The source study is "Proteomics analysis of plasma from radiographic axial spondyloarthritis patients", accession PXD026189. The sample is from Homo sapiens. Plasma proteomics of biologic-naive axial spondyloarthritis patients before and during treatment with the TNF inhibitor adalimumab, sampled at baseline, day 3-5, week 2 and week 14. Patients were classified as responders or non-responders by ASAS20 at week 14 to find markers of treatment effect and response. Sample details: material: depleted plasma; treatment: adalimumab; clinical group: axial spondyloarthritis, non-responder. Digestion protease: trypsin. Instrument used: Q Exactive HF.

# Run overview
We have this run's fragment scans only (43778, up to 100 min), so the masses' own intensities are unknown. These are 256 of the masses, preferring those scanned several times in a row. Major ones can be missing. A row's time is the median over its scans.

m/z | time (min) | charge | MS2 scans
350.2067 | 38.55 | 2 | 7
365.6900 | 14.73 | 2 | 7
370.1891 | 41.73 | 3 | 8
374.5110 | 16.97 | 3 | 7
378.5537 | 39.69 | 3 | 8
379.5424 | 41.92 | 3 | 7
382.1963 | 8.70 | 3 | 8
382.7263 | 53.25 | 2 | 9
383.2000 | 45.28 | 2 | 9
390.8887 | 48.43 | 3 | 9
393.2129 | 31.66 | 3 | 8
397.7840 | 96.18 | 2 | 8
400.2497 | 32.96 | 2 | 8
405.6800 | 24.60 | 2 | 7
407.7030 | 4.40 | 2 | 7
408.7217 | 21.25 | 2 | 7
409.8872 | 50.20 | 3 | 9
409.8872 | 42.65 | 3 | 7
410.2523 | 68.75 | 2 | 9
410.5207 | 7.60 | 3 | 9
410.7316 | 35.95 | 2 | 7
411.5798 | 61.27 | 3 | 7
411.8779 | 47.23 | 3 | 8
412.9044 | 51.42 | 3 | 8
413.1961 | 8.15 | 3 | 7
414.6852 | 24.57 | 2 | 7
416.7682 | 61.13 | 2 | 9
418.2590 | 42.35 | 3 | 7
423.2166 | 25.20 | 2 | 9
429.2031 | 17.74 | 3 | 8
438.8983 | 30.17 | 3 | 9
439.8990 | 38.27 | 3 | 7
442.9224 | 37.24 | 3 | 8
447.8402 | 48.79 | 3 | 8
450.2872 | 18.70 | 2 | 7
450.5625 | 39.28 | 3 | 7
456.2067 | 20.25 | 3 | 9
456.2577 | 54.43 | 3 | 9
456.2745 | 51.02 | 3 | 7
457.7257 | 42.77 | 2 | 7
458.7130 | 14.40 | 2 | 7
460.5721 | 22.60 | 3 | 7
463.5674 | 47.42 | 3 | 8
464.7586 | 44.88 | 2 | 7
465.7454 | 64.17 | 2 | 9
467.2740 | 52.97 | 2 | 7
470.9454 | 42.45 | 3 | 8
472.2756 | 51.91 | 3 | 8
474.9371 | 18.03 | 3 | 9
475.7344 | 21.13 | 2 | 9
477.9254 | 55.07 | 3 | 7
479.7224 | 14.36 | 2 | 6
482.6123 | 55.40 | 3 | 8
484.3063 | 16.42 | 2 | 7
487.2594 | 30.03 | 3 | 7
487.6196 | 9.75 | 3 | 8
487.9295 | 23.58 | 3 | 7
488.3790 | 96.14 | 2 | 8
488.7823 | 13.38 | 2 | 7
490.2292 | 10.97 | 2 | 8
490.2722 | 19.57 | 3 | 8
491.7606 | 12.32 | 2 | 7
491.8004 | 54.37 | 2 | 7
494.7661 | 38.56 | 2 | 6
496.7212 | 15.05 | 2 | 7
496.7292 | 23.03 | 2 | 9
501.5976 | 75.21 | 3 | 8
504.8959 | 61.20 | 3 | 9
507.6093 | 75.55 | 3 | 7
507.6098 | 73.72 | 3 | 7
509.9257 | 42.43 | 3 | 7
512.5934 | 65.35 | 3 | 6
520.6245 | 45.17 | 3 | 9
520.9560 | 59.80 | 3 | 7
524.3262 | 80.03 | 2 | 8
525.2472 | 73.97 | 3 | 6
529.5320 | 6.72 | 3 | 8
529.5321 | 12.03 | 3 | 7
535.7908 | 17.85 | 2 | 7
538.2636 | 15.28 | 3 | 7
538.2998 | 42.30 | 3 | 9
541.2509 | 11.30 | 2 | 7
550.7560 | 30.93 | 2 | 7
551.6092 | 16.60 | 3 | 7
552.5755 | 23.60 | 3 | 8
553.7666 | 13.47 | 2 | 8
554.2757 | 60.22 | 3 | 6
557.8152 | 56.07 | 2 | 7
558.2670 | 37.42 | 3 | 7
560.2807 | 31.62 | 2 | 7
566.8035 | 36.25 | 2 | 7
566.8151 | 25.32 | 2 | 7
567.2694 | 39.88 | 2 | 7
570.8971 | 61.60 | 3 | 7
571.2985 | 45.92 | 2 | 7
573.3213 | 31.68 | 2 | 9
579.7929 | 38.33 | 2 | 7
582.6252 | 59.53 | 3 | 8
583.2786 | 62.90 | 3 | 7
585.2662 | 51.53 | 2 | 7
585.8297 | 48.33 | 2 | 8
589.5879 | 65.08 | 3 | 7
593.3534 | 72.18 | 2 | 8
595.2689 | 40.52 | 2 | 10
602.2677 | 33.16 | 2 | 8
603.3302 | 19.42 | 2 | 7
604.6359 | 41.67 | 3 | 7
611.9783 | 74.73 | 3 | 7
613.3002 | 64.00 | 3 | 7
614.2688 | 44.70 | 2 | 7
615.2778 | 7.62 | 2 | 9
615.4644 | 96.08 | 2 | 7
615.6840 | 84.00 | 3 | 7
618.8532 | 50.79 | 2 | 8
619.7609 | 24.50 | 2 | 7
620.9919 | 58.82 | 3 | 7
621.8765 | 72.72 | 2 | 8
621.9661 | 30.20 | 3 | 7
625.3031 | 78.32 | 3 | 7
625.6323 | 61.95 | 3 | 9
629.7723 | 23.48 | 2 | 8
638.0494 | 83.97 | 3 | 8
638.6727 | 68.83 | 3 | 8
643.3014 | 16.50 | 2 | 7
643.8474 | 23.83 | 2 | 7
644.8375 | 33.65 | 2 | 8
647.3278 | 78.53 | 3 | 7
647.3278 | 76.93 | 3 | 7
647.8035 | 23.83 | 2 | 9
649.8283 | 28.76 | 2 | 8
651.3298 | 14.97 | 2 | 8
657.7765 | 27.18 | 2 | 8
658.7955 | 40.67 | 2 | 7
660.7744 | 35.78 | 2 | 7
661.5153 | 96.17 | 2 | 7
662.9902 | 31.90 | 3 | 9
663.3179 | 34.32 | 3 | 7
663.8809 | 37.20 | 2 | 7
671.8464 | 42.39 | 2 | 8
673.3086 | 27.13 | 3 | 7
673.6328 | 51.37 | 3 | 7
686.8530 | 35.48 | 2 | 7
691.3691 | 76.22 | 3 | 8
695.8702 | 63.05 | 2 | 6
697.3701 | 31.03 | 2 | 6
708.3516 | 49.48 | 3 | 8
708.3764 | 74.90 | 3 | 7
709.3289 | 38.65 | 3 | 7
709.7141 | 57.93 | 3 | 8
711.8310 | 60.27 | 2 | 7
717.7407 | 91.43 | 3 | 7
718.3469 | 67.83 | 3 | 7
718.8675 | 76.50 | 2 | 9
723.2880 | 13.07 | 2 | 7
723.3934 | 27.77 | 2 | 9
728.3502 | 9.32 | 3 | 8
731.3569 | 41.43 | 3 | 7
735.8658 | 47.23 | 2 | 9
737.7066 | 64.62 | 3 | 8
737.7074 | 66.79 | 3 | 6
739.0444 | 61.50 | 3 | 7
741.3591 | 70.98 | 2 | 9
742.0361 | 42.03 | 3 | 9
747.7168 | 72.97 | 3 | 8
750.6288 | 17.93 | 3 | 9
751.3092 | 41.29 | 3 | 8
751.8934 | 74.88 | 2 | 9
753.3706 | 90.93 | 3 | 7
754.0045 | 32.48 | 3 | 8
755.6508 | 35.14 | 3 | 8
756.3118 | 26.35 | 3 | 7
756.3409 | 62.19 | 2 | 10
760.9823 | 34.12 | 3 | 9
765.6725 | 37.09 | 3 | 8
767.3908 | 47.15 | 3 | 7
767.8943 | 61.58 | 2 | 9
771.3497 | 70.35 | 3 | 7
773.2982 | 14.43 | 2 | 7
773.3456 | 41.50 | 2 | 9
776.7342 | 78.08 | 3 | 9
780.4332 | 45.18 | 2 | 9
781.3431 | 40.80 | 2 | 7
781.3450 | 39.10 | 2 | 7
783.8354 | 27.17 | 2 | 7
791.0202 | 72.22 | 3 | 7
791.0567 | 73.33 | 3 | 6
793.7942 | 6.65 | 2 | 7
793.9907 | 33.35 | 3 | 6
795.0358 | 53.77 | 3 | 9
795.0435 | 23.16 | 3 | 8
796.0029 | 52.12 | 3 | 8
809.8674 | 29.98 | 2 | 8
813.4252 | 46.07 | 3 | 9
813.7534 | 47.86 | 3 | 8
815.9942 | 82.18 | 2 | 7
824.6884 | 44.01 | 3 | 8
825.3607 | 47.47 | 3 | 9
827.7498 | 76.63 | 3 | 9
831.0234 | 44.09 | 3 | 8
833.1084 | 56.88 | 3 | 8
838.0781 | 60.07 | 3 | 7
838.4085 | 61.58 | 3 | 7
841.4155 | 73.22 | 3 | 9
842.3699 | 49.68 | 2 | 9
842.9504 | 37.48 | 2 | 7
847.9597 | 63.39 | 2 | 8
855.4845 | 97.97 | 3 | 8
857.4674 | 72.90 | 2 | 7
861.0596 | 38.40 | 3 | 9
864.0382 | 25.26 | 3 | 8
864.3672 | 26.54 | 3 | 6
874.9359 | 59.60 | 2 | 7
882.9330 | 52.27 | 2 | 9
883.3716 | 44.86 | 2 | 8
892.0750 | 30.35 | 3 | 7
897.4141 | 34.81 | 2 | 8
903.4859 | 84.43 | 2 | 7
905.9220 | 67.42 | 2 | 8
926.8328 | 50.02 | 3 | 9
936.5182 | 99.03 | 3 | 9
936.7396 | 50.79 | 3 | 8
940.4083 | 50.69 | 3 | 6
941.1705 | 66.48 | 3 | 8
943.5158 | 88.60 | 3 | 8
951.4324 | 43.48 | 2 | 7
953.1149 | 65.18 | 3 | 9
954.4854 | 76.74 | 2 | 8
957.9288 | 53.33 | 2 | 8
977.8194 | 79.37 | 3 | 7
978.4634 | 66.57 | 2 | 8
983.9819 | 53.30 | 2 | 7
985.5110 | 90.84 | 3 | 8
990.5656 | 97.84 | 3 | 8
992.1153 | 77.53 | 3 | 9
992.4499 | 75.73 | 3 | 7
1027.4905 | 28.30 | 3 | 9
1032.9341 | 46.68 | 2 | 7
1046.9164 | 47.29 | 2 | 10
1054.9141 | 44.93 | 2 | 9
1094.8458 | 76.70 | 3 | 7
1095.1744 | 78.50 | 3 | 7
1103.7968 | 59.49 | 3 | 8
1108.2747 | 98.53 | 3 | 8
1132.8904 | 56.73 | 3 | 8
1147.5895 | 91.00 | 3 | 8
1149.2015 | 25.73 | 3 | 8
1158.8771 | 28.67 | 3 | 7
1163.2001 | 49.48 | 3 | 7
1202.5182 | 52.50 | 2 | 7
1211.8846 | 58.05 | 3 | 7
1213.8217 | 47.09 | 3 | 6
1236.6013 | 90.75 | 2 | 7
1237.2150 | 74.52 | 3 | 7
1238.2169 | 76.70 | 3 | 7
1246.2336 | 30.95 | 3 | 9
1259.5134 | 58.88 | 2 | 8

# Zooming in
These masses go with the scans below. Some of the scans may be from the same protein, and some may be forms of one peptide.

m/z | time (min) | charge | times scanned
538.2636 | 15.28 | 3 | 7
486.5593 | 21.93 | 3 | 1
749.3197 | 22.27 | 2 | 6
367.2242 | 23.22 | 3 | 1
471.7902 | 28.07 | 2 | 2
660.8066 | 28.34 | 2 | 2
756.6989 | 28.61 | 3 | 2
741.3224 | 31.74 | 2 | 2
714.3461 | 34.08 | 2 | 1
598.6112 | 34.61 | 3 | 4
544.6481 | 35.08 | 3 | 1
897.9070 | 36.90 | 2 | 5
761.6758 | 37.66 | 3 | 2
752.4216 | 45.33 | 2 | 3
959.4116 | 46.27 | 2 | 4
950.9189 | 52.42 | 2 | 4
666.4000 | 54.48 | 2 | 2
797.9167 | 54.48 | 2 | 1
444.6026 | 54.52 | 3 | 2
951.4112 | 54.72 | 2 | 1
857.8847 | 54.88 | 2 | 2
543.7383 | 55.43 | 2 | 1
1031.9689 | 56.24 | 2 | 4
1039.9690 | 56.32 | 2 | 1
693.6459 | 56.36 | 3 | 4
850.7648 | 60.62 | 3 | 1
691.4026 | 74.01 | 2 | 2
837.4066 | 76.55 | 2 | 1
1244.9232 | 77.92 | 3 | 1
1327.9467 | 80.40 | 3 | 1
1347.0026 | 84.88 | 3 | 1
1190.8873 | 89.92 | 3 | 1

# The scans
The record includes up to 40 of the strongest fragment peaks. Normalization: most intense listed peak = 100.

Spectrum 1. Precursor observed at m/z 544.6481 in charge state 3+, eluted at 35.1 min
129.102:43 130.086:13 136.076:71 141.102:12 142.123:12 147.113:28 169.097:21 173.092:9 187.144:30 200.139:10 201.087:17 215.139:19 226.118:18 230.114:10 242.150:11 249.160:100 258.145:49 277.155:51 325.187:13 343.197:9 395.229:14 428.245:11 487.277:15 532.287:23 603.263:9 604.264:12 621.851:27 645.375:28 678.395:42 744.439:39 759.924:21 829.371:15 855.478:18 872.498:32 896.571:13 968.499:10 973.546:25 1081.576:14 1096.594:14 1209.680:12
Top candidate: IYISGMAPRPSLAKK [90%]
From: Vitronectin (VTN, P04004)
Assignments: 147.113 (y1), 896.571 (y8), 621.851 (y12++), 678.395 (y13++), 759.924 (y14++), 277.155 (b2), 129.102 (y1-H2O), 130.086 (y1-NH3), 249.160 (a2), 258.145 (int. ISG), 136.076 (immonium Y)

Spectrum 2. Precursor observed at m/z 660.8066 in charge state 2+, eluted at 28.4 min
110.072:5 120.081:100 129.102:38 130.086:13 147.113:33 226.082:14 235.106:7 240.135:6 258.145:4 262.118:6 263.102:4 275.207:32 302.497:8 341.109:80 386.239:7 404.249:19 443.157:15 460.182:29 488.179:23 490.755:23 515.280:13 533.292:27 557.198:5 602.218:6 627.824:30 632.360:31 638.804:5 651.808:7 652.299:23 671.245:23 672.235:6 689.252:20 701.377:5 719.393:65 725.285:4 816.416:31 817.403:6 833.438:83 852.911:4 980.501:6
Top candidate: (pyro)-QNDFNSVEEKK [99%]
From: Complement component C7 (C7, P10643)
Assignments: 147.113 (y1), 275.207 (y2), 404.249 (y3), 533.292 (y4), 632.360 (y5), 719.393 (y6), 833.438 (y7), 980.501 (y8), 490.755 (y8++), 226.082 (b2), 341.109 (b3), 488.179 (b4), 602.218 (b5), 689.252 (b6), 129.102 (y1-H2O), 130.086 (y1-NH3), 386.239 (y3-H2O), 515.280 (y4-H2O), 701.377 (y6-H2O), 816.416 (y7-NH3), 671.245 (b6-H2O), 460.182 (a4), 652.299 (prec-NH3++), 235.106 (int. DF-CO), 240.135 (int. EK-H2O), 258.145 (int. EK), 262.118 (int. FN), 263.102 (int. DF), 120.081 (immonium F)

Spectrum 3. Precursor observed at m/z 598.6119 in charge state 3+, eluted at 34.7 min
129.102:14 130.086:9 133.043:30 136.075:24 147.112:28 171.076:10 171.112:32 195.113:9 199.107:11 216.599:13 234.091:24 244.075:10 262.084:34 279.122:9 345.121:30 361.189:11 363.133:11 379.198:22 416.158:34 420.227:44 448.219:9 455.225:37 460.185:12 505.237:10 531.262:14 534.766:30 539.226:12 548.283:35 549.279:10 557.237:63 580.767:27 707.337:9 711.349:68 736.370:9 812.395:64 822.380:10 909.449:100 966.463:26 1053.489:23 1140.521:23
Top candidate: C(cam)TTPPPSSGPTYQC(cam)LK [99%]
From: Plasminogen (PLG, P00747)
Assignments: 147.112 (y1), 420.227 (y3), 548.283 (y4), 711.349 (y5), 812.395 (y6), 909.449 (y7), 455.225 (y7++), 966.463 (y8), 1053.489 (y9), 1140.521 (y10), 262.084 (b2), 363.133 (b3), 460.185 (b4), 557.237 (b5), 129.102 (y1-H2O), 130.086 (y1-NH3), 531.262 (y4-NH3), 707.337 (y13-H2O++), 244.075 (b2-H2O), 345.121 (b3-H2O), 539.226 (b5-H2O), 133.043 (a1), 234.091 (a2), 171.112 (int. TP-CO), 195.113 (int. PP), 199.107 (int. TP), 379.198 (int. PPPS), 136.075 (immonium Y)

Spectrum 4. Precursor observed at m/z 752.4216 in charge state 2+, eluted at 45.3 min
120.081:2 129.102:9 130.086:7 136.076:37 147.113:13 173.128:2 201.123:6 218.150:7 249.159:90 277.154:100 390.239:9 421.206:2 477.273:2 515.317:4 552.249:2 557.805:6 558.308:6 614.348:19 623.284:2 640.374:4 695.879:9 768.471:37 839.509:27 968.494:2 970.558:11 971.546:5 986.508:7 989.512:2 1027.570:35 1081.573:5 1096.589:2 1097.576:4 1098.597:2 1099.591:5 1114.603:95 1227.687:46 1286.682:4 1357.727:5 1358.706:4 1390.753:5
Compared with scan 1, the neutral mass is about 128.09 Da lighter. Recurring here: scan 1's b2 and y1. Moved by the same mass, divided by the ion's charge: scan 1's y8 to 768.471 (y7 here), y12++ to 557.805 (y11++ here), y13++ to 614.348 (y12++ here), y14++ to 695.879 (y13++ here).
Top candidate: IYISGMAPRPSLAK [99%]
From: Vitronectin (VTN, P04004)
Assignments: 147.113 (y1), 218.150 (y2), 515.317 (y5), 768.471 (y7), 839.509 (y8), 970.558 (y9), 1027.570 (y10), 1114.603 (y11), 557.805 (y11++), 1227.687 (y12), 614.348 (y12++), 1390.753 (y13), 695.879 (y13++), 277.154 (b2), 390.239 (b3), 477.273 (b4), 1286.682 (b12), 1357.727 (b13), 129.102 (y1-H2O), 130.086 (y1-NH3), 201.123 (y2-NH3), 1096.589 (y11-H2O), 1097.576 (y11-NH3), 249.159 (a2), 421.206 (int. YISG), 136.076 (immonium Y), 558.308 (y11++ iso1)

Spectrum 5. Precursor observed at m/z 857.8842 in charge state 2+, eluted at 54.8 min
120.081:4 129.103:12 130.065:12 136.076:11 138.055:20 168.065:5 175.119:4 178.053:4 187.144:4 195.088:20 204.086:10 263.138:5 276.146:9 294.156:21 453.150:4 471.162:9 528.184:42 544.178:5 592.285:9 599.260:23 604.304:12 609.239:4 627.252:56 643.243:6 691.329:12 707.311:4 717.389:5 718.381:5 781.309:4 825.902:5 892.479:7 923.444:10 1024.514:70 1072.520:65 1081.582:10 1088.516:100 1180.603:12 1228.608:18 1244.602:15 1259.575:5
Top candidate: DW(diox)HGVPGQVDAAM(ox)AGR [40%]; alternatively something else [60%]
From: Vitronectin (VTN, P04004), if the peptide is right
Assignments: 175.119 (y1), 592.285 (y6), 707.311 (y7), 1088.516 (y11), 1244.602 (y13), 691.329 (y14++), 471.162 (b3), 528.184 (b4), 627.252 (b5), 1024.514 (y11-CH4SO), 1180.603 (y13-CH4SO), 453.150 (b3-H2O), 609.239 (b5-H2O), 599.260 (a5), 294.156 (int. HGV)

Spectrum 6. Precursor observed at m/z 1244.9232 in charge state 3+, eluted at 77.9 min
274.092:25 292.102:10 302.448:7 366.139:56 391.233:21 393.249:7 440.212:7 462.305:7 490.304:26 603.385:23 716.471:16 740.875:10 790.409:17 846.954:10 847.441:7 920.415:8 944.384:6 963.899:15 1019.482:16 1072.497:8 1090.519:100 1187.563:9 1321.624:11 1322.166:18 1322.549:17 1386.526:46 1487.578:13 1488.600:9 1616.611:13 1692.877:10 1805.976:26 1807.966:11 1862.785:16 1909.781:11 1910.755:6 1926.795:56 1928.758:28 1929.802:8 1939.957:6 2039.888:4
Top candidate: KC(cam)SGTEASVVAPPPVVLLPDVETPSEEDC(cam)M(ox)FGNGK [90%]
From: Plasminogen (PLG, P00747)
Assignments: 1386.526 (y12), 1487.578 (y13), 1616.611 (y14), 920.415 (b9), 1019.482 (b10), 1090.519 (b11), 1187.563 (b12), 740.875 (b15++), 790.409 (b16++), 1692.877 (b17), 846.954 (b17++), 1805.976 (b18), 1909.781 (y17-H2O), 1910.755 (y17-NH3), 1072.497 (b11-H2O), 1322.166 (b26-NH3++), 391.233 (int. PPPV), 393.249 (int. PPVV), 490.304 (int. PPPVV), 603.385 (int. PPPVVL)

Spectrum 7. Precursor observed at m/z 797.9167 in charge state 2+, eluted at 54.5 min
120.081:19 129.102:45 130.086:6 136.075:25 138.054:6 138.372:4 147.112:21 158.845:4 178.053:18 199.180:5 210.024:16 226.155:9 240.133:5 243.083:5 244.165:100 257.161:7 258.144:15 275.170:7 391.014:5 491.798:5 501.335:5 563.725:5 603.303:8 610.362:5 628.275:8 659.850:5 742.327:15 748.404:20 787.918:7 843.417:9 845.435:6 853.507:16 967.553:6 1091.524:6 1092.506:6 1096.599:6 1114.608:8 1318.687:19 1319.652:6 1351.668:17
Top candidate: C(pyrocam)VQKENPLTQAVPK [40%]; alternatively something else [60%]
From: Complement component C7 (C7, P10643), if the peptide is right
Assignments: 147.112 (y1), 244.165 (y2), 853.507 (y8), 967.553 (y9), 1096.599 (y10), 243.083 (b2), 628.275 (b5), 742.327 (b6), 1351.668 (b12), 129.102 (y1-H2O), 130.086 (y1-NH3), 226.155 (y2-H2O)

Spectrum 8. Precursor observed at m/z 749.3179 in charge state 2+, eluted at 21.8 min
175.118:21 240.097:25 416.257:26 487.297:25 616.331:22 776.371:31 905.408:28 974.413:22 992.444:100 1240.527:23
Top candidate: EQTM(ox)SEC(cam)EAGALR [99%]
From: Complement component C7 (C7, P10643)
Assignments: 175.118 (y1), 416.257 (y4), 487.297 (y5), 616.331 (y6), 776.371 (y7), 905.408 (y8), 992.444 (y9), 1240.527 (y11), 240.097 (b2-H2O)

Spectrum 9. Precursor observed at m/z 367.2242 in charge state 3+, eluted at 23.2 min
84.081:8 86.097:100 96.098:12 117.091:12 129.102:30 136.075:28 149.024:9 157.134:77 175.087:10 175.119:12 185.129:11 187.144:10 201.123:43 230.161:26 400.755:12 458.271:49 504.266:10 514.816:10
Top candidate: ALDLIN(deam)KRR [98%]
From: Histidine-rich glycoprotein (HRG, P04196)
Assignments: 175.119 (y1), 230.161 (y3++), 400.755 (y6++), 458.271 (y7++), 514.816 (y8++), 185.129 (b2), 157.134 (a2), 84.081 (immonium K-NH3), 86.097 (immonium L/I)

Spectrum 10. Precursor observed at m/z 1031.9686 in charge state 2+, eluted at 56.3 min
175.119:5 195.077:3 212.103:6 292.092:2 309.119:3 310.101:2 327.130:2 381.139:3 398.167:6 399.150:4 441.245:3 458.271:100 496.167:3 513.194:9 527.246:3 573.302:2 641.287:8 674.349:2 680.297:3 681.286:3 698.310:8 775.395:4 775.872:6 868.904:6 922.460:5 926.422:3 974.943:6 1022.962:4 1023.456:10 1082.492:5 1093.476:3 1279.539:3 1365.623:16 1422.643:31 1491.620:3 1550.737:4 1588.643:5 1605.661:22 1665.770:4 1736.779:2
Top candidate: NPDADKGPWC(cam)FTTDPSVR [99%]
From: Plasminogen (PLG, P00747)
Assignments: 175.119 (y1), 458.271 (y4), 573.302 (y5), 674.349 (y6), 775.395 (y7), 922.460 (y8), 1082.492 (y9), 1365.623 (y11), 1422.643 (y12), 1550.737 (y13), 775.872 (y13++), 1665.770 (y14), 868.904 (y15++), 926.422 (y16++), 974.943 (y17++), 212.103 (b2), 327.130 (b3), 398.167 (b4), 513.194 (b5), 641.287 (b6), 698.310 (b7), 1605.661 (b14), 441.245 (y4-NH3), 195.077 (b2-NH3), 309.119 (b3-H2O), 310.101 (b3-NH3), 381.139 (b4-NH3), 496.167 (b5-NH3), 680.297 (b7-H2O), 681.286 (b7-NH3), 1588.643 (b14-NH3), 1022.962 (prec-H2O++), 1023.456 (prec-NH3++), 399.150 (int. PDAD), 527.246 (int. PDADK)

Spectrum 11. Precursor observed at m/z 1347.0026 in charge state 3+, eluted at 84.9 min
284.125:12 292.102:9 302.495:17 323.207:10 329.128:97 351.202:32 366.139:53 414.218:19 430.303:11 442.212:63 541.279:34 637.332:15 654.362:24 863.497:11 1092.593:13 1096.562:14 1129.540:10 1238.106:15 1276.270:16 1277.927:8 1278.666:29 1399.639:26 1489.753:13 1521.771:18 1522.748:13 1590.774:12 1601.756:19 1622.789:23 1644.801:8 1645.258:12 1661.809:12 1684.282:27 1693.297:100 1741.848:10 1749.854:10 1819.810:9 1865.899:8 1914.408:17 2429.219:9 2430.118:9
Top candidate: no confident match

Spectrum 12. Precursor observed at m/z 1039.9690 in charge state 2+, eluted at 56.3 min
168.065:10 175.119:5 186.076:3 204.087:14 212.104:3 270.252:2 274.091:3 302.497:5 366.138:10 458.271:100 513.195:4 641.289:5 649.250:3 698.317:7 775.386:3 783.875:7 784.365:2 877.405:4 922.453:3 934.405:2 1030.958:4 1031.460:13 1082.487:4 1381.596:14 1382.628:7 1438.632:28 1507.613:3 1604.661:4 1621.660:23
Compared with scan 10, this peptide measures about 16.00 Da heavier. Shared peaks include that scan's b5, b6, b7, y1, y4, y7, y8 and y9. Moved by the same mass, divided by the ion's charge: scan 10's b14 to 1621.660, y11 to 1381.596, y12 to 1438.632, y13++ to 783.875, y16++ to 934.405.
Top candidate: NPDADKGPW(ox)C(cam)FTTDPSVR [70%]; alternatively NPDADKGP(ox)WC(cam)FTTDPSVR [5%]; alternatively something else [25%]
Same sequence; the site is what is uncertain.
From: Plasminogen (PLG, P00747), if the peptide is right
Assignments (first sequence): 175.119 (y1), 458.271 (y4), 775.386 (y7), 922.453 (y8), 1082.487 (y9), 1381.596 (y11), 1438.632 (y12), 783.875 (y13++), 934.405 (y16++), 212.104 (b2), 513.195 (b5), 641.289 (b6), 698.317 (b7), 1621.660 (b14), 1604.661 (b14-NH3), 1030.958 (prec-H2O++), 1031.460 (prec-NH3++)

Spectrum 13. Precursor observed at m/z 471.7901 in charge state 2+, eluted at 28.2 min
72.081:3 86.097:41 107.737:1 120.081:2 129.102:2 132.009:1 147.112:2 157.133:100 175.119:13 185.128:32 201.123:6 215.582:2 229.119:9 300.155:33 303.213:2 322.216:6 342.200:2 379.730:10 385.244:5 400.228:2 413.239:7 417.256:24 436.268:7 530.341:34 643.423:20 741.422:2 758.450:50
Relative to scan 9, the neutral mass is about 157.09 Da lighter. The peaks in common include that scan's b2 and y1. Shifted by that mass, divided by the ion's charge: scan 9's y6++ to 322.216 (y5++ here), y7++ to 379.730 (y6++ here), y8++ to 436.268 (y7++ here).
Top candidate: ALDLINKR [99%]
From: Histidine-rich glycoprotein (HRG, P04196)
Assignments: 175.119 (y1), 303.213 (y2), 417.256 (y3), 530.341 (y4), 643.423 (y5), 322.216 (y5++), 758.450 (y6), 379.730 (y6++), 436.268 (y7++), 185.128 (b2), 300.155 (b3), 413.239 (b4), 400.228 (y3-NH3), 741.422 (y6-NH3), 157.133 (a2), 385.244 (a4), 201.123 (int. LD-CO), 229.119 (int. LD), 342.200 (int. LDL), 86.097 (immonium L/I)

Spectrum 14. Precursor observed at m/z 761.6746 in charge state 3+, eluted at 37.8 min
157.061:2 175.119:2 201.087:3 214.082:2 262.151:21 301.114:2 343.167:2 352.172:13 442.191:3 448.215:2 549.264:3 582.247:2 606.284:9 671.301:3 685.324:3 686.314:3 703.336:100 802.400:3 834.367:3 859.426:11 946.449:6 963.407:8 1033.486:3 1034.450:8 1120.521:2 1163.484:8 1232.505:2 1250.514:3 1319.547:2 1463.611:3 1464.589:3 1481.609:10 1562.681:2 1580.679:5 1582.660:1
Top candidate: KSQPGMDVNQM(ox)SFNPMNWR [55%]; alternatively KSQPGM(ox)DVNQMSFNPMNWR [35%]
Same sequence; the site is what is uncertain.
From: Cilia- and flagella-associated protein 43 (CFAP43, Q8NDM7)
Assignments (first sequence): 175.119 (y1), 606.284 (y4), 703.336 (y5), 352.172 (y5++), 1034.450 (y17++), 1580.679 (b14), 686.314 (y5-NH3), 1562.681 (b14-H2O)
Probable co-eluting peptide: KYTYNYEAESSSGVPGTADSR, charge 3, m/z 761.35; its peaks: 262.151 (y2), 448.215 (y4), 549.264 (y5), 859.426 (y9), 1033.486 (y11), 1120.521 (y12)

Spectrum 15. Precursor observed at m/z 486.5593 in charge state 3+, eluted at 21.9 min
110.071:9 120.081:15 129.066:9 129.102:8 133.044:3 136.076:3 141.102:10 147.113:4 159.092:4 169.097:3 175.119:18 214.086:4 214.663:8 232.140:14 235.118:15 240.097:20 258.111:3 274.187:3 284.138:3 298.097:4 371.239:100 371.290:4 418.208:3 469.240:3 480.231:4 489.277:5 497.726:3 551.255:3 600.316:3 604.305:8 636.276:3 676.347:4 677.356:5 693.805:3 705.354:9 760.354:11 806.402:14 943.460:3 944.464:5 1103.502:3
Top candidate: APWC(cam)HTTN(deam)SQVR [95%]
From: Plasminogen (PLG, P00747)
Assignments: 175.119 (y1), 274.187 (y2), 489.277 (y4), 604.305 (y5), 705.354 (y6), 806.402 (y7), 943.460 (y8), 1103.502 (y9), 169.097 (b2), 636.276 (y10-H2O++), 141.102 (a2), 110.071 (immonium H), 133.044 (immonium C(cam)), 159.092 (immonium W)

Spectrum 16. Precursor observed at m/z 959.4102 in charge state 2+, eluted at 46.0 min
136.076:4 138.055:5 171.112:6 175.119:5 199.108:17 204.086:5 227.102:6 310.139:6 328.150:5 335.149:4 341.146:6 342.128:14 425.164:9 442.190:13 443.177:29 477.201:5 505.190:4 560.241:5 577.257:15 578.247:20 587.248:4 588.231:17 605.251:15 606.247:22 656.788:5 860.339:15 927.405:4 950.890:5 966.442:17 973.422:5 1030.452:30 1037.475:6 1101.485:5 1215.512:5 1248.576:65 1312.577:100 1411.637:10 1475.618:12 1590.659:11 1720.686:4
Top candidate: TPEN(deam)YPNAGLTM(ox)NYC(cam)R [95%]
From: Plasminogen (PLG, P00747)
Assignments: 175.119 (y1), 335.149 (y2), 860.339 (y6), 973.422 (y7), 1030.452 (y8), 1101.485 (y9), 1215.512 (y10), 1312.577 (y11), 656.788 (y11++), 1590.659 (y13), 199.108 (b2), 328.150 (b3), 443.177 (b4), 606.247 (b5), 966.442 (y8-CH4SO), 1248.576 (y11-CH4SO), 1411.637 (y12-CH4SO), 310.139 (b3-H2O), 425.164 (b4-H2O), 588.231 (b5-H2O), 171.112 (a2), 578.247 (a5), 927.405 (prec-CH4SO++), 950.890 (prec-NH3++), 227.102 (int. PE), 342.128 (int. PEN(deam)), 505.190 (int. PEN(deam)Y), 136.076 (immonium Y)

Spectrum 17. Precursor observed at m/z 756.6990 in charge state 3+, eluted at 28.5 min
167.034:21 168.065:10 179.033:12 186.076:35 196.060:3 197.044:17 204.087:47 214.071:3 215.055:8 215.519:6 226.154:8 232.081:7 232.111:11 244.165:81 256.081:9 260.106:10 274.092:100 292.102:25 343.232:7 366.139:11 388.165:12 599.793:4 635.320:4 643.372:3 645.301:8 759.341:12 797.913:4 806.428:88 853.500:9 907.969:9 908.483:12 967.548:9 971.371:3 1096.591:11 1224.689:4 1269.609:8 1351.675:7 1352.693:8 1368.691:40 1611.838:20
Top candidate: C(cam)VQKENPLT(O-HexNAc1Hex1NeuAc1)QAVPK [90%]
From: Complement component C7 (C7, P10643)
Assignments: 244.165 (y2), 343.232 (y3), 643.372 (y6), 853.500 (y8), 967.548 (y9), 1096.591 (y10), 1224.689 (y11), 260.106 (b2), 388.165 (b3), 645.301 (b5), 759.341 (b6), 599.793 (b10++), 1269.609 (b11), 635.320 (b11++), 1368.691 (b12), 226.154 (y2-H2O), 1351.675 (b12-NH3), 232.111 (a2), 168.065 (oxonium HexNAc-2H2O), 186.076 (oxonium HexNAc-H2O), 204.087 (oxonium HexNAc), 274.092 (oxonium NeuAc-H2O), 292.102 (oxonium NeuAc), 366.139 (oxonium HexHexNAc), 806.428 (Y0++), 907.969 (Y1++), 1611.838 (Y0)

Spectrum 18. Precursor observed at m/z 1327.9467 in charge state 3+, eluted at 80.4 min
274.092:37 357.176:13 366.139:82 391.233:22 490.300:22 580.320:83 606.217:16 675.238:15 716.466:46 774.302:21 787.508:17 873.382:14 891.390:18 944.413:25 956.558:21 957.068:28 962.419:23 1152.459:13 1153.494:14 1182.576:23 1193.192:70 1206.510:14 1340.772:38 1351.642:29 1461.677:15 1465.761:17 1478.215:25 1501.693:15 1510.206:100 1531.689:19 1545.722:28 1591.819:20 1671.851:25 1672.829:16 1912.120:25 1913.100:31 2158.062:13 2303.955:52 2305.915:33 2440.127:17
Top candidate: C(cam)SGTEASVVAPPPVVLLPDVETPSEEDC(cam)M(ox)FGNGKGYR via the M+1 peak [60%]; alternatively something else [40%]
From: Plasminogen (PLG, P00747), if the peptide is right
Assignments: 580.320 (y5), 2303.955 (y20), 1461.677 (y26++), 1510.206 (y27++), 1545.722 (y28++), 606.217 (b6), 891.390 (b9), 962.419 (b10), 1478.215 (y27-CH4SO++), 1501.693 (y27-NH3++), 675.238 (b7-H2O), 774.302 (b8-H2O), 873.382 (b9-H2O), 944.413 (b10-H2O), 391.233 (int. PPPV), 490.300 (int. PPPVV)

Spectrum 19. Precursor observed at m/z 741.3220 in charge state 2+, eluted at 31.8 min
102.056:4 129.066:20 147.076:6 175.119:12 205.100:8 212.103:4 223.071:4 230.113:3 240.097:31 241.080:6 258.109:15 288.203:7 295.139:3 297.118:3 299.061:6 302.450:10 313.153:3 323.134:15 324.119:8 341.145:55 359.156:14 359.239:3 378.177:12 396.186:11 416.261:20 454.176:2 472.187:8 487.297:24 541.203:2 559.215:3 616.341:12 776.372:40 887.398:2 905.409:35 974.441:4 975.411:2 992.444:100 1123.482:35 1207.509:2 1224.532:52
Compared with scan 8, the neutral mass is about 15.99 Da lighter. Recurring here: scan 8's y1, y4, y5, y6, y7, y8 and y9. Moved by the same mass: scan 8's y11 to 1224.532.
Top candidate: EQTMSEC(cam)EAGALR [99%]
From: Complement component C7 (C7, P10643)
Assignments: 175.119 (y1), 288.203 (y2), 359.239 (y3), 416.261 (y4), 487.297 (y5), 616.341 (y6), 776.372 (y7), 905.409 (y8), 992.444 (y9), 1123.482 (y10), 1224.532 (y11), 258.109 (b2), 359.156 (b3), 887.398 (y8-H2O), 974.441 (y9-H2O), 975.411 (y9-NH3), 1207.509 (y11-NH3), 240.097 (b2-H2O), 241.080 (b2-NH3), 341.145 (b3-H2O), 472.187 (b4-H2O), 559.215 (b5-H2O), 102.056 (a1), 230.113 (a2), 129.066 (int. AG)

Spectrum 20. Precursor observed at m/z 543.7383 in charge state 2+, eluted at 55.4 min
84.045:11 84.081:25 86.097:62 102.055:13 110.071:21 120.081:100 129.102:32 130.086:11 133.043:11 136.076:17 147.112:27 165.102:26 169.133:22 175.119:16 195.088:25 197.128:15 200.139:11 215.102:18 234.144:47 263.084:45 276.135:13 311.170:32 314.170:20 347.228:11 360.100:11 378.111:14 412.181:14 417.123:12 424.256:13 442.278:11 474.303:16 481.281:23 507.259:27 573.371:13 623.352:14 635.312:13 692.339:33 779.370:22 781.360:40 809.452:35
Top candidate: C(cam)FSGQC(cam)ISK [99%]
From: Complement component C7 (C7, P10643)
Assignments: 147.112 (y1), 234.144 (y2), 347.228 (y3), 507.259 (y4), 635.312 (y5), 692.339 (y6), 779.370 (y7), 129.102 (y1-H2O), 130.086 (y1-NH3), 133.043 (a1), 84.045 (immonium Q-NH3), 84.081 (immonium K-NH3), 86.097 (immonium L/I), 120.081 (immonium F)

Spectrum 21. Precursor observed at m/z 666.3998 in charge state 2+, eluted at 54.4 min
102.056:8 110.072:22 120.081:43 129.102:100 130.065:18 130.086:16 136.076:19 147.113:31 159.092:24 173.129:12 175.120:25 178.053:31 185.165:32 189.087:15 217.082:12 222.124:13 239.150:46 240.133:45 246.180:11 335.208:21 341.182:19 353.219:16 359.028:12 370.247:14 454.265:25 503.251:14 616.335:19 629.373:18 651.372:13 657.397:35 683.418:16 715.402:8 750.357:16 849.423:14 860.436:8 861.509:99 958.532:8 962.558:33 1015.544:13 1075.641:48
Top candidate: QKLTPLYELVK [99%]
From: Complement component C7 (C7, P10643)
Assignments: 147.113 (y1), 246.180 (y2), 651.372 (y5), 861.509 (y7), 962.558 (y8), 1075.641 (y9), 370.247 (b3), 129.102 (y1-H2O), 130.086 (y1-NH3), 239.150 (b2-H2O), 240.133 (b2-NH3), 353.219 (b3-NH3), 454.265 (b4-NH3), 657.397 (prec-H2O++), 503.251 (int. PLYE), 616.335 (int. PLYEL), 715.402 (int. PLYELV), 102.056 (immonium E), 136.076 (immonium Y)

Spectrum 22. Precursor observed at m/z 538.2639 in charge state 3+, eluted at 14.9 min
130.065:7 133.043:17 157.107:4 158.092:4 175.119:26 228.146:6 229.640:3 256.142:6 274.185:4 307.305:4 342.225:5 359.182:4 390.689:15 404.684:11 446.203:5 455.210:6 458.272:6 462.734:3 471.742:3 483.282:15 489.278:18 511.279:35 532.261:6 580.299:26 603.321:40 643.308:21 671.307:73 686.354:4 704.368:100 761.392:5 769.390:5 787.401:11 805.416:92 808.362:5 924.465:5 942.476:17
Compared with scan 15, the neutral mass is about 155.11 Da heavier. Recurring here: that scan's y1, y2 and y4.
Top candidate: RAPWC(cam)HTTNSQVR [99%]
From: Plasminogen (PLG, P00747)
Assignments: 175.119 (y1), 274.185 (y2), 489.278 (y4), 603.321 (y5), 704.368 (y6), 805.416 (y7), 942.476 (y8), 471.742 (y8++), 228.146 (b2), 511.279 (b4), 256.142 (b4++), 671.307 (b5), 808.362 (b6), 404.684 (b6++), 455.210 (b7++), 157.107 (y1-H2O), 158.092 (y1-NH3), 686.354 (y6-H2O), 787.401 (y7-H2O), 924.465 (y8-H2O), 462.734 (y8-H2O++), 446.203 (b7-H2O++), 483.282 (a4), 643.308 (a5), 532.261 (prec-H2O+++), 133.043 (immonium C(cam))

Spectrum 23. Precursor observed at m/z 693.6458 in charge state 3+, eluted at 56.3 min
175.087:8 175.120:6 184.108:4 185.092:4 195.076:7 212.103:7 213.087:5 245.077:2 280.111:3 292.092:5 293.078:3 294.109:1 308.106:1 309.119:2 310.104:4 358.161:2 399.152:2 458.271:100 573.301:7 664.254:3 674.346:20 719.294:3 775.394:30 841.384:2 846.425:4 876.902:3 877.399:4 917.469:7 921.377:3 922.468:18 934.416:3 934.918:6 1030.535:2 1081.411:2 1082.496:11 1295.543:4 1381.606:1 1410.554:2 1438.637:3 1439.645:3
Against scan 10, the neutral mass is about 15.99 Da heavier. Shared peaks include scan 10's b2, y1, y4, y5, y6, y7, y8 and y9. Shifted by that mass, divided by the ion's charge: scan 10's y11 to 1381.606, y12 to 1438.637, y15++ to 876.902, y16++ to 934.416.
Top candidate: NPDADKGPW(ox)C(cam)FTTDPSVR [70%]; alternatively NPDADKGP(ox)WC(cam)FTTDPSVR [5%]; alternatively something else [25%]
Same sequence; the site is what is uncertain.
From: Plasminogen (PLG, P00747), if the peptide is right
Assignments (first sequence): 175.120 (y1), 458.271 (y4), 573.301 (y5), 674.346 (y6), 775.394 (y7), 922.468 (y8), 1082.496 (y9), 1381.606 (y11), 1438.637 (y12), 841.384 (y14++), 876.902 (y15++), 934.416 (y16++), 212.103 (b2), 195.076 (b2-NH3), 309.119 (b3-H2O), 310.104 (b3-NH3), 184.108 (a2), 185.092 (int. PS), 213.087 (int. PD), 280.111 (int. C(cam)F-CO), 308.106 (int. C(cam)F), 399.152 (int. PDAD), 877.399 (y15++ iso1), 934.918 (y16++ iso1), 1439.645 (y12 iso1)

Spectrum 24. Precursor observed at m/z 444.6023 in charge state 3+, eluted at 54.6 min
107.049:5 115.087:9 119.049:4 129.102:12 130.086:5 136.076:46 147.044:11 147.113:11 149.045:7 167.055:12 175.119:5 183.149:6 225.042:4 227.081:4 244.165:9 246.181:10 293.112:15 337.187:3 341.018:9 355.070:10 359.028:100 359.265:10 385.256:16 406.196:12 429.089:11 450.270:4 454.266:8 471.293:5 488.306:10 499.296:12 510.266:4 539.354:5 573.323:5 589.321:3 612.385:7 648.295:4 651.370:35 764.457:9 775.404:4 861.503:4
Same neutral mass as scan 21, in a different charge state and at about the same time. Shared peaks include that scan's y1, y2, y5 and y7.
Top candidate: QKLTPLYELVK [99%]
From: Complement component C7 (C7, P10643)
Assignments: 147.113 (y1), 246.181 (y2), 359.265 (y3), 488.306 (y4), 651.370 (y5), 764.457 (y6), 861.503 (y7), 471.293 (b4), 129.102 (y1-H2O), 130.086 (y1-NH3), 454.266 (b4-NH3), 406.196 (int. LYE), 136.076 (immonium Y)

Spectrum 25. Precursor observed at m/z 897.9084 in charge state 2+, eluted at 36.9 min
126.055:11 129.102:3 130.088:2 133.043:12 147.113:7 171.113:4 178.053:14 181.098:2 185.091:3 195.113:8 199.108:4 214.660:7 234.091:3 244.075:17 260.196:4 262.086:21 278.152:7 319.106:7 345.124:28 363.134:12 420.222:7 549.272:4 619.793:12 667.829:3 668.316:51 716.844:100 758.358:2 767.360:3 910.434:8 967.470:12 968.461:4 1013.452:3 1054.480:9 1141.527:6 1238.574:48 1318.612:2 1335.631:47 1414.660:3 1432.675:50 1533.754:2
Relative to scan 3, this peptide measures about 0.99 Da heavier. Recurring here: scan 3's b2, b3, y1 and y3. Moved by the same mass: scan 3's y4 to 549.272, y7 to 910.434, y8 to 967.470, y9 to 1054.480, y10 to 1141.527.
Top candidate: C(cam)TTPPPSSGPTYQ(deam)C(cam)LK [99%]
From: Plasminogen (PLG, P00747)
Assignments: 147.113 (y1), 260.196 (y2), 420.222 (y3), 549.272 (y4), 910.434 (y7), 967.470 (y8), 1054.480 (y9), 1141.527 (y10), 1238.574 (y11), 619.793 (y11++), 1335.631 (y12), 668.316 (y12++), 1432.675 (y13), 716.844 (y13++), 1533.754 (y14), 767.360 (y14++), 262.086 (b2), 363.134 (b3), 129.102 (y1-H2O), 130.088 (y1-NH3), 1318.612 (y12-NH3), 1414.660 (y13-H2O), 758.358 (y14-H2O++), 244.075 (b2-H2O), 345.124 (b3-H2O), 133.043 (a1), 234.091 (a2), 171.113 (int. TP-CO), 181.098 (int. TP-H2O), 185.091 (int. PS), 195.113 (int. PP), 199.108 (int. TP)

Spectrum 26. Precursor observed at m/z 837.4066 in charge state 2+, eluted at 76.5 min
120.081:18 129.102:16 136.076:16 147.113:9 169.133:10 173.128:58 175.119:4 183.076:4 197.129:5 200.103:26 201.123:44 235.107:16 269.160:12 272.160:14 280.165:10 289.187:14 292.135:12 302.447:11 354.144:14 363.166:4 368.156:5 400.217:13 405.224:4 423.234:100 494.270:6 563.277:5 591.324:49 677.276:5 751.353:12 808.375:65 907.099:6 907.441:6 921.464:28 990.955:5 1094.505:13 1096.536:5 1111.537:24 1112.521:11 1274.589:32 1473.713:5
Top candidate: SIAQYW(kyn)LGC(cam)PAPGHL [90%]
From: Vitronectin (VTN, P04004)
Assignments: 269.160 (y2), 423.234 (y4), 494.270 (y5), 591.324 (y6), 751.353 (y7), 808.375 (y8), 921.464 (y9), 1111.537 (y10), 1274.589 (y11), 201.123 (b2), 272.160 (b3), 400.217 (b4), 563.277 (b5), 405.224 (y4-H2O), 173.128 (a2), 200.103 (int. AQ), 354.144 (int. YW(kyn)), 363.166 (int. AQY), 136.076 (immonium Y)

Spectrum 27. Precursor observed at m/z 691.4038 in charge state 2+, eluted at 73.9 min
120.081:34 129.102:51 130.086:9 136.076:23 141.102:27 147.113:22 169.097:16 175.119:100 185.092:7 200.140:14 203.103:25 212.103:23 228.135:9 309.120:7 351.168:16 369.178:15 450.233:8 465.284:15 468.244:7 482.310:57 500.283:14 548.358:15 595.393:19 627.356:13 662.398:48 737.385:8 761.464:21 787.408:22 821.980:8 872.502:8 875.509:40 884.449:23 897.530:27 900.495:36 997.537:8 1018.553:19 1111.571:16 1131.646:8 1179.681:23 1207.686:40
Top candidate: (pyro)-QIGSVYRLPPLR [99%]
From: Histidine-rich glycoprotein (HRG, P04196)
Assignments: 175.119 (y1), 482.310 (y4), 595.393 (y5), 369.178 (b4), 468.244 (b5), 787.408 (b7), 900.495 (b8), 1207.686 (b11), 465.284 (y4-NH3), 897.530 (y7-NH3), 351.168 (b4-H2O), 450.233 (b5-H2O), 872.502 (a8), 136.076 (immonium Y)

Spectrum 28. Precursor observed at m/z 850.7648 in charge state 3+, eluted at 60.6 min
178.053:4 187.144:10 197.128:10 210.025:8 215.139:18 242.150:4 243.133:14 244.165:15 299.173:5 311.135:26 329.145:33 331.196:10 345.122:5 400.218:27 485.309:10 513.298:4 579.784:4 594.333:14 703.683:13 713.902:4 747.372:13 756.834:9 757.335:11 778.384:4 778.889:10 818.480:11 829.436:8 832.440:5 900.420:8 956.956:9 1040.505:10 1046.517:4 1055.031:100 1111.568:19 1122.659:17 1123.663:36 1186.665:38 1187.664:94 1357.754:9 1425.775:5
Top candidate: EAQLPVIENKVC(cam)N(deam)RYEFLNGR [40%]; alternatively EAQLPVIEN(deam)KVC(cam)NRYEFLNGR [25%]; alternatively EAQLPVIENKVC(cam)NRYEFLN(deam)GR [15%]; alternatively something else [20%]
Same sequence; the site is what is uncertain.
From: Plasminogen (PLG, P00747)
Assignments (first sequence): 778.889 (y12++), 900.420 (y14++), 956.956 (y15++), 1055.031 (y17++), 1111.568 (y18++), 329.145 (b3), 1046.517 (b17++), 311.135 (b3-H2O)

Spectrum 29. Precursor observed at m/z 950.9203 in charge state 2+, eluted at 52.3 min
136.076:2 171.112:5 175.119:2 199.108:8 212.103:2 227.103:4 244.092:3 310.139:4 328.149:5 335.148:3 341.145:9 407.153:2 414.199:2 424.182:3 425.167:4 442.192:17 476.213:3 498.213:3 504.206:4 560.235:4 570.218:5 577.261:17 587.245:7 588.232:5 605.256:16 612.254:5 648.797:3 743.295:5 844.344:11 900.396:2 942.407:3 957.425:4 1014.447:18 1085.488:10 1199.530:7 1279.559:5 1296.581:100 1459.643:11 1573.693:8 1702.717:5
Compared with scan 16, the neutral mass is about 16.98 Da lighter. Shared peaks include scan 16's b2, b3, y1 and y2. Shifted by that mass: that scan's y13 to 1573.693.
Top candidate: TPENYPNAGLTMNYC(cam)R [99%]
From: Plasminogen (PLG, P00747)
Assignments: 175.119 (y1), 335.148 (y2), 498.213 (y3), 612.254 (y4), 743.295 (y5), 844.344 (y6), 957.425 (y7), 1014.447 (y8), 1085.488 (y9), 1199.530 (y10), 1296.581 (y11), 648.797 (y11++), 1459.643 (y12), 1573.693 (y13), 1702.717 (y14), 900.396 (y15++), 199.108 (b2), 328.149 (b3), 442.192 (b4), 605.256 (b5), 1279.559 (y11-NH3), 310.139 (b3-H2O), 424.182 (b4-H2O), 425.167 (b4-NH3), 587.245 (b5-H2O), 588.232 (b5-NH3), 171.112 (a2), 414.199 (a4), 577.261 (a5), 942.407 (prec-NH3++), 212.103 (int. PN), 227.103 (int. PE), 244.092 (int. EN), 341.145 (int. PEN), 407.153 (int. ENY), 504.206 (int. PENY), 136.076 (immonium Y)

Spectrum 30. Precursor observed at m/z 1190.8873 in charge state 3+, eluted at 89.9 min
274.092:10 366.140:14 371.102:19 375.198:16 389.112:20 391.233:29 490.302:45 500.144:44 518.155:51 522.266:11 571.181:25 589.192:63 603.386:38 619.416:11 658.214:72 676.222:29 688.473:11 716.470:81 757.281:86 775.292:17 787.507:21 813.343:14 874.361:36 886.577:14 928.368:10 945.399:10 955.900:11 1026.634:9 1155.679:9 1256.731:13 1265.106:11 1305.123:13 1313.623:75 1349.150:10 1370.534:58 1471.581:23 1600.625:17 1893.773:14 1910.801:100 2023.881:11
Top candidate: C(cam)SGTEASVVAPPPVVLLPD(-h2o)VETPSEEDC(cam)MFGNGK [35%]; alternatively something else [65%]
From: Plasminogen (PLG, P00747), if the peptide is right
Assignments: 375.198 (y4), 522.266 (y5), 813.343 (y7), 928.368 (y8), 1370.534 (y12), 1471.581 (y13), 1600.625 (y14), 1893.773 (y17), 1305.123 (y24++)

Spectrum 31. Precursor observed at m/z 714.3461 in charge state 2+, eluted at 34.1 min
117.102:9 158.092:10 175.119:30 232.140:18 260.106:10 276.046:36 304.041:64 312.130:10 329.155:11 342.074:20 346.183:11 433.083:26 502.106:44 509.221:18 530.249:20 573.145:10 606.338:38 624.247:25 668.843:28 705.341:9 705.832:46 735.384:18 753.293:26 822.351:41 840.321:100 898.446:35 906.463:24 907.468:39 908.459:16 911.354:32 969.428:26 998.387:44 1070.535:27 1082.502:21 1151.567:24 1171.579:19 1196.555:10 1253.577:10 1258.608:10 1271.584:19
Top candidate: VC(cam)NRYEFLNGR [99%]
From: Plasminogen (PLG, P00747)
Assignments: 175.119 (y1), 232.140 (y2), 346.183 (y3), 606.338 (y5), 735.384 (y6), 898.446 (y7), 260.106 (b2), 530.249 (b4), 822.351 (b6), 969.428 (b7), 1082.502 (b8), 1196.555 (b9), 1253.577 (b10), 158.092 (y1-NH3), 329.155 (y3-NH3), 1151.567 (y9-NH3), 705.341 (prec-H2O++), 705.832 (prec-NH3++)

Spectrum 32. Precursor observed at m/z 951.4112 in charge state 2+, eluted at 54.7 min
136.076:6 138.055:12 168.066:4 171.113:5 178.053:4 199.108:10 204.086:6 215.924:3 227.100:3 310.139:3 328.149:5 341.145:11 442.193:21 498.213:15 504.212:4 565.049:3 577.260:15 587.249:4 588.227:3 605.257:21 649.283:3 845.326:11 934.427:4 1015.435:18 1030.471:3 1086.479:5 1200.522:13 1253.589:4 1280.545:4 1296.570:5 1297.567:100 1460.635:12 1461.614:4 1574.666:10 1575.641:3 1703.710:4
Compared with scan 29, the neutral mass is about 0.98 Da heavier. The peaks in common include scan 29's b2, b3, b4, b5 and y3. Moved by the same mass: that scan's y6 to 845.326, y8 to 1015.435, y9 to 1086.479, y10 to 1200.522, y11 to 1297.567.
Top candidate: TPENYPNAGLTMN(deam)YC(cam)R [98%]
From: Plasminogen (PLG, P00747)
Assignments: 498.213 (y3), 845.326 (y6), 1015.435 (y8), 1086.479 (y9), 1200.522 (y10), 1297.567 (y11), 649.283 (y11++), 1460.635 (y12), 1574.666 (y13), 1703.710 (y14), 199.108 (b2), 328.149 (b3), 442.193 (b4), 605.257 (b5), 1280.545 (y11-NH3), 310.139 (b3-H2O), 587.249 (b5-H2O), 588.227 (b5-NH3), 171.113 (a2), 577.260 (a5), 341.145 (int. PEN), 504.212 (int. PENY), 136.076 (immonium Y)

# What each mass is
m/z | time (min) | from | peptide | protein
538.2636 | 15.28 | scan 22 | RAPWC(cam)HTTNSQVR | PLG
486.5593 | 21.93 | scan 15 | APWC(cam)HTTN(deam)SQVR | PLG
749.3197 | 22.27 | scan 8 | EQTM(ox)SEC(cam)EAGALR | C7
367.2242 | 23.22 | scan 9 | ALDLIN(deam)KRR | HRG
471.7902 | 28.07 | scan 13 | ALDLINKR | HRG
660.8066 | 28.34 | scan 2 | (pyro)-QNDFNSVEEKK | C7
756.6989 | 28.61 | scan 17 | C(cam)VQKENPLT(O-HexNAc1Hex1NeuAc1)QAVPK | C7
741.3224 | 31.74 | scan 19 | EQTMSEC(cam)EAGALR | C7
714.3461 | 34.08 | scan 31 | VC(cam)NRYEFLNGR | PLG
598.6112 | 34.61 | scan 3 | C(cam)TTPPPSSGPTYQC(cam)LK | PLG
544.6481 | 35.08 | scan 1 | IYISGMAPRPSLAKK | VTN
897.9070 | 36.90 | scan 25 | C(cam)TTPPPSSGPTYQ(deam)C(cam)LK | PLG
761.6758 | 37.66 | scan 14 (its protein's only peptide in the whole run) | KSQPGMDVNQM(ox)SFNPMNWR (site uncertain) | CFAP43 (rests on one peptide)
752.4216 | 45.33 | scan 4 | IYISGMAPRPSLAK | VTN
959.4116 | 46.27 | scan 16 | TPEN(deam)YPNAGLTM(ox)NYC(cam)R | PLG
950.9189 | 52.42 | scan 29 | TPENYPNAGLTMNYC(cam)R | PLG
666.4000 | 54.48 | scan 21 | QKLTPLYELVK | C7
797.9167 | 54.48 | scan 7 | C(pyrocam)VQKENPLTQAVPK (only a guess) | C7, if the peptide is right
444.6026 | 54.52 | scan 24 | QKLTPLYELVK | C7
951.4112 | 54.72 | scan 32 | TPENYPNAGLTMN(deam)YC(cam)R | PLG
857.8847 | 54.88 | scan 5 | DW(diox)HGVPGQVDAAM(ox)AGR (only a guess) | VTN, if the peptide is right
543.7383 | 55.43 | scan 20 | C(cam)FSGQC(cam)ISK | C7
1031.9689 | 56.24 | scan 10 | NPDADKGPWC(cam)FTTDPSVR | PLG
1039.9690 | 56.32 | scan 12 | NPDADKGPW(ox)C(cam)FTTDPSVR (uncertain) | PLG, if the peptide is right
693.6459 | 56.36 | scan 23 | NPDADKGPW(ox)C(cam)FTTDPSVR (uncertain) | PLG, if the peptide is right
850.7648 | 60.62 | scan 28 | EAQLPVIENKVC(cam)N(deam)RYEFLNGR (site uncertain) | PLG
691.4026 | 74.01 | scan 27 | (pyro)-QIGSVYRLPPLR | HRG
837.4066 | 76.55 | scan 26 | SIAQYW(kyn)LGC(cam)PAPGHL | VTN
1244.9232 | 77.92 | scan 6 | KC(cam)SGTEASVVAPPPVVLLPDVETPSEEDC(cam)M(ox)FGNGK | PLG
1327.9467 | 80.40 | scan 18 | C(cam)SGTEASVVAPPPVVLLPDVETPSEEDC(cam)M(ox)FGNGKGYR via the M+1 peak (uncertain) | PLG, if the peptide is right
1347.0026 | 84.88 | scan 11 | no label | -
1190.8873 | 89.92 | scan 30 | C(cam)SGTEASVVAPPPVVLLPD(-h2o)VETPSEEDC(cam)MFGNGK (only a guess) | PLG, if the peptide is right

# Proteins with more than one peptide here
- Scans 1, 4 and 26: 3 peptides of Vitronectin (VTN, P04004). These scans cover residues 354-368 and 464-478 of its 478 residues. Scan 5 may belong here too.
- Scans 2, 8, 17, 19, 20, 21 and 24: 5 peptides of Complement component C7 (C7, P10643). These scans cover residues 91-99, 326-336, 419-429, 688-701 and 812-824 of its 843 residues. Scan 7 may belong here too.
- Scans 3, 6, 10, 15, 16, 22, 25, 28, 29, 31 and 32: 8 peptides of Plasminogen (PLG, P00747). These scans cover residues 262-277, 331-343, 412-445, 453-487 and 718-738 of its 810 residues. Scans 12, 18, 23 and 30 may belong here too.
- Scans 9, 13 and 27: 3 peptides of Histidine-rich glycoprotein (HRG, P04196). These scans cover residues 34-42 and 454-465 of its 525 residues.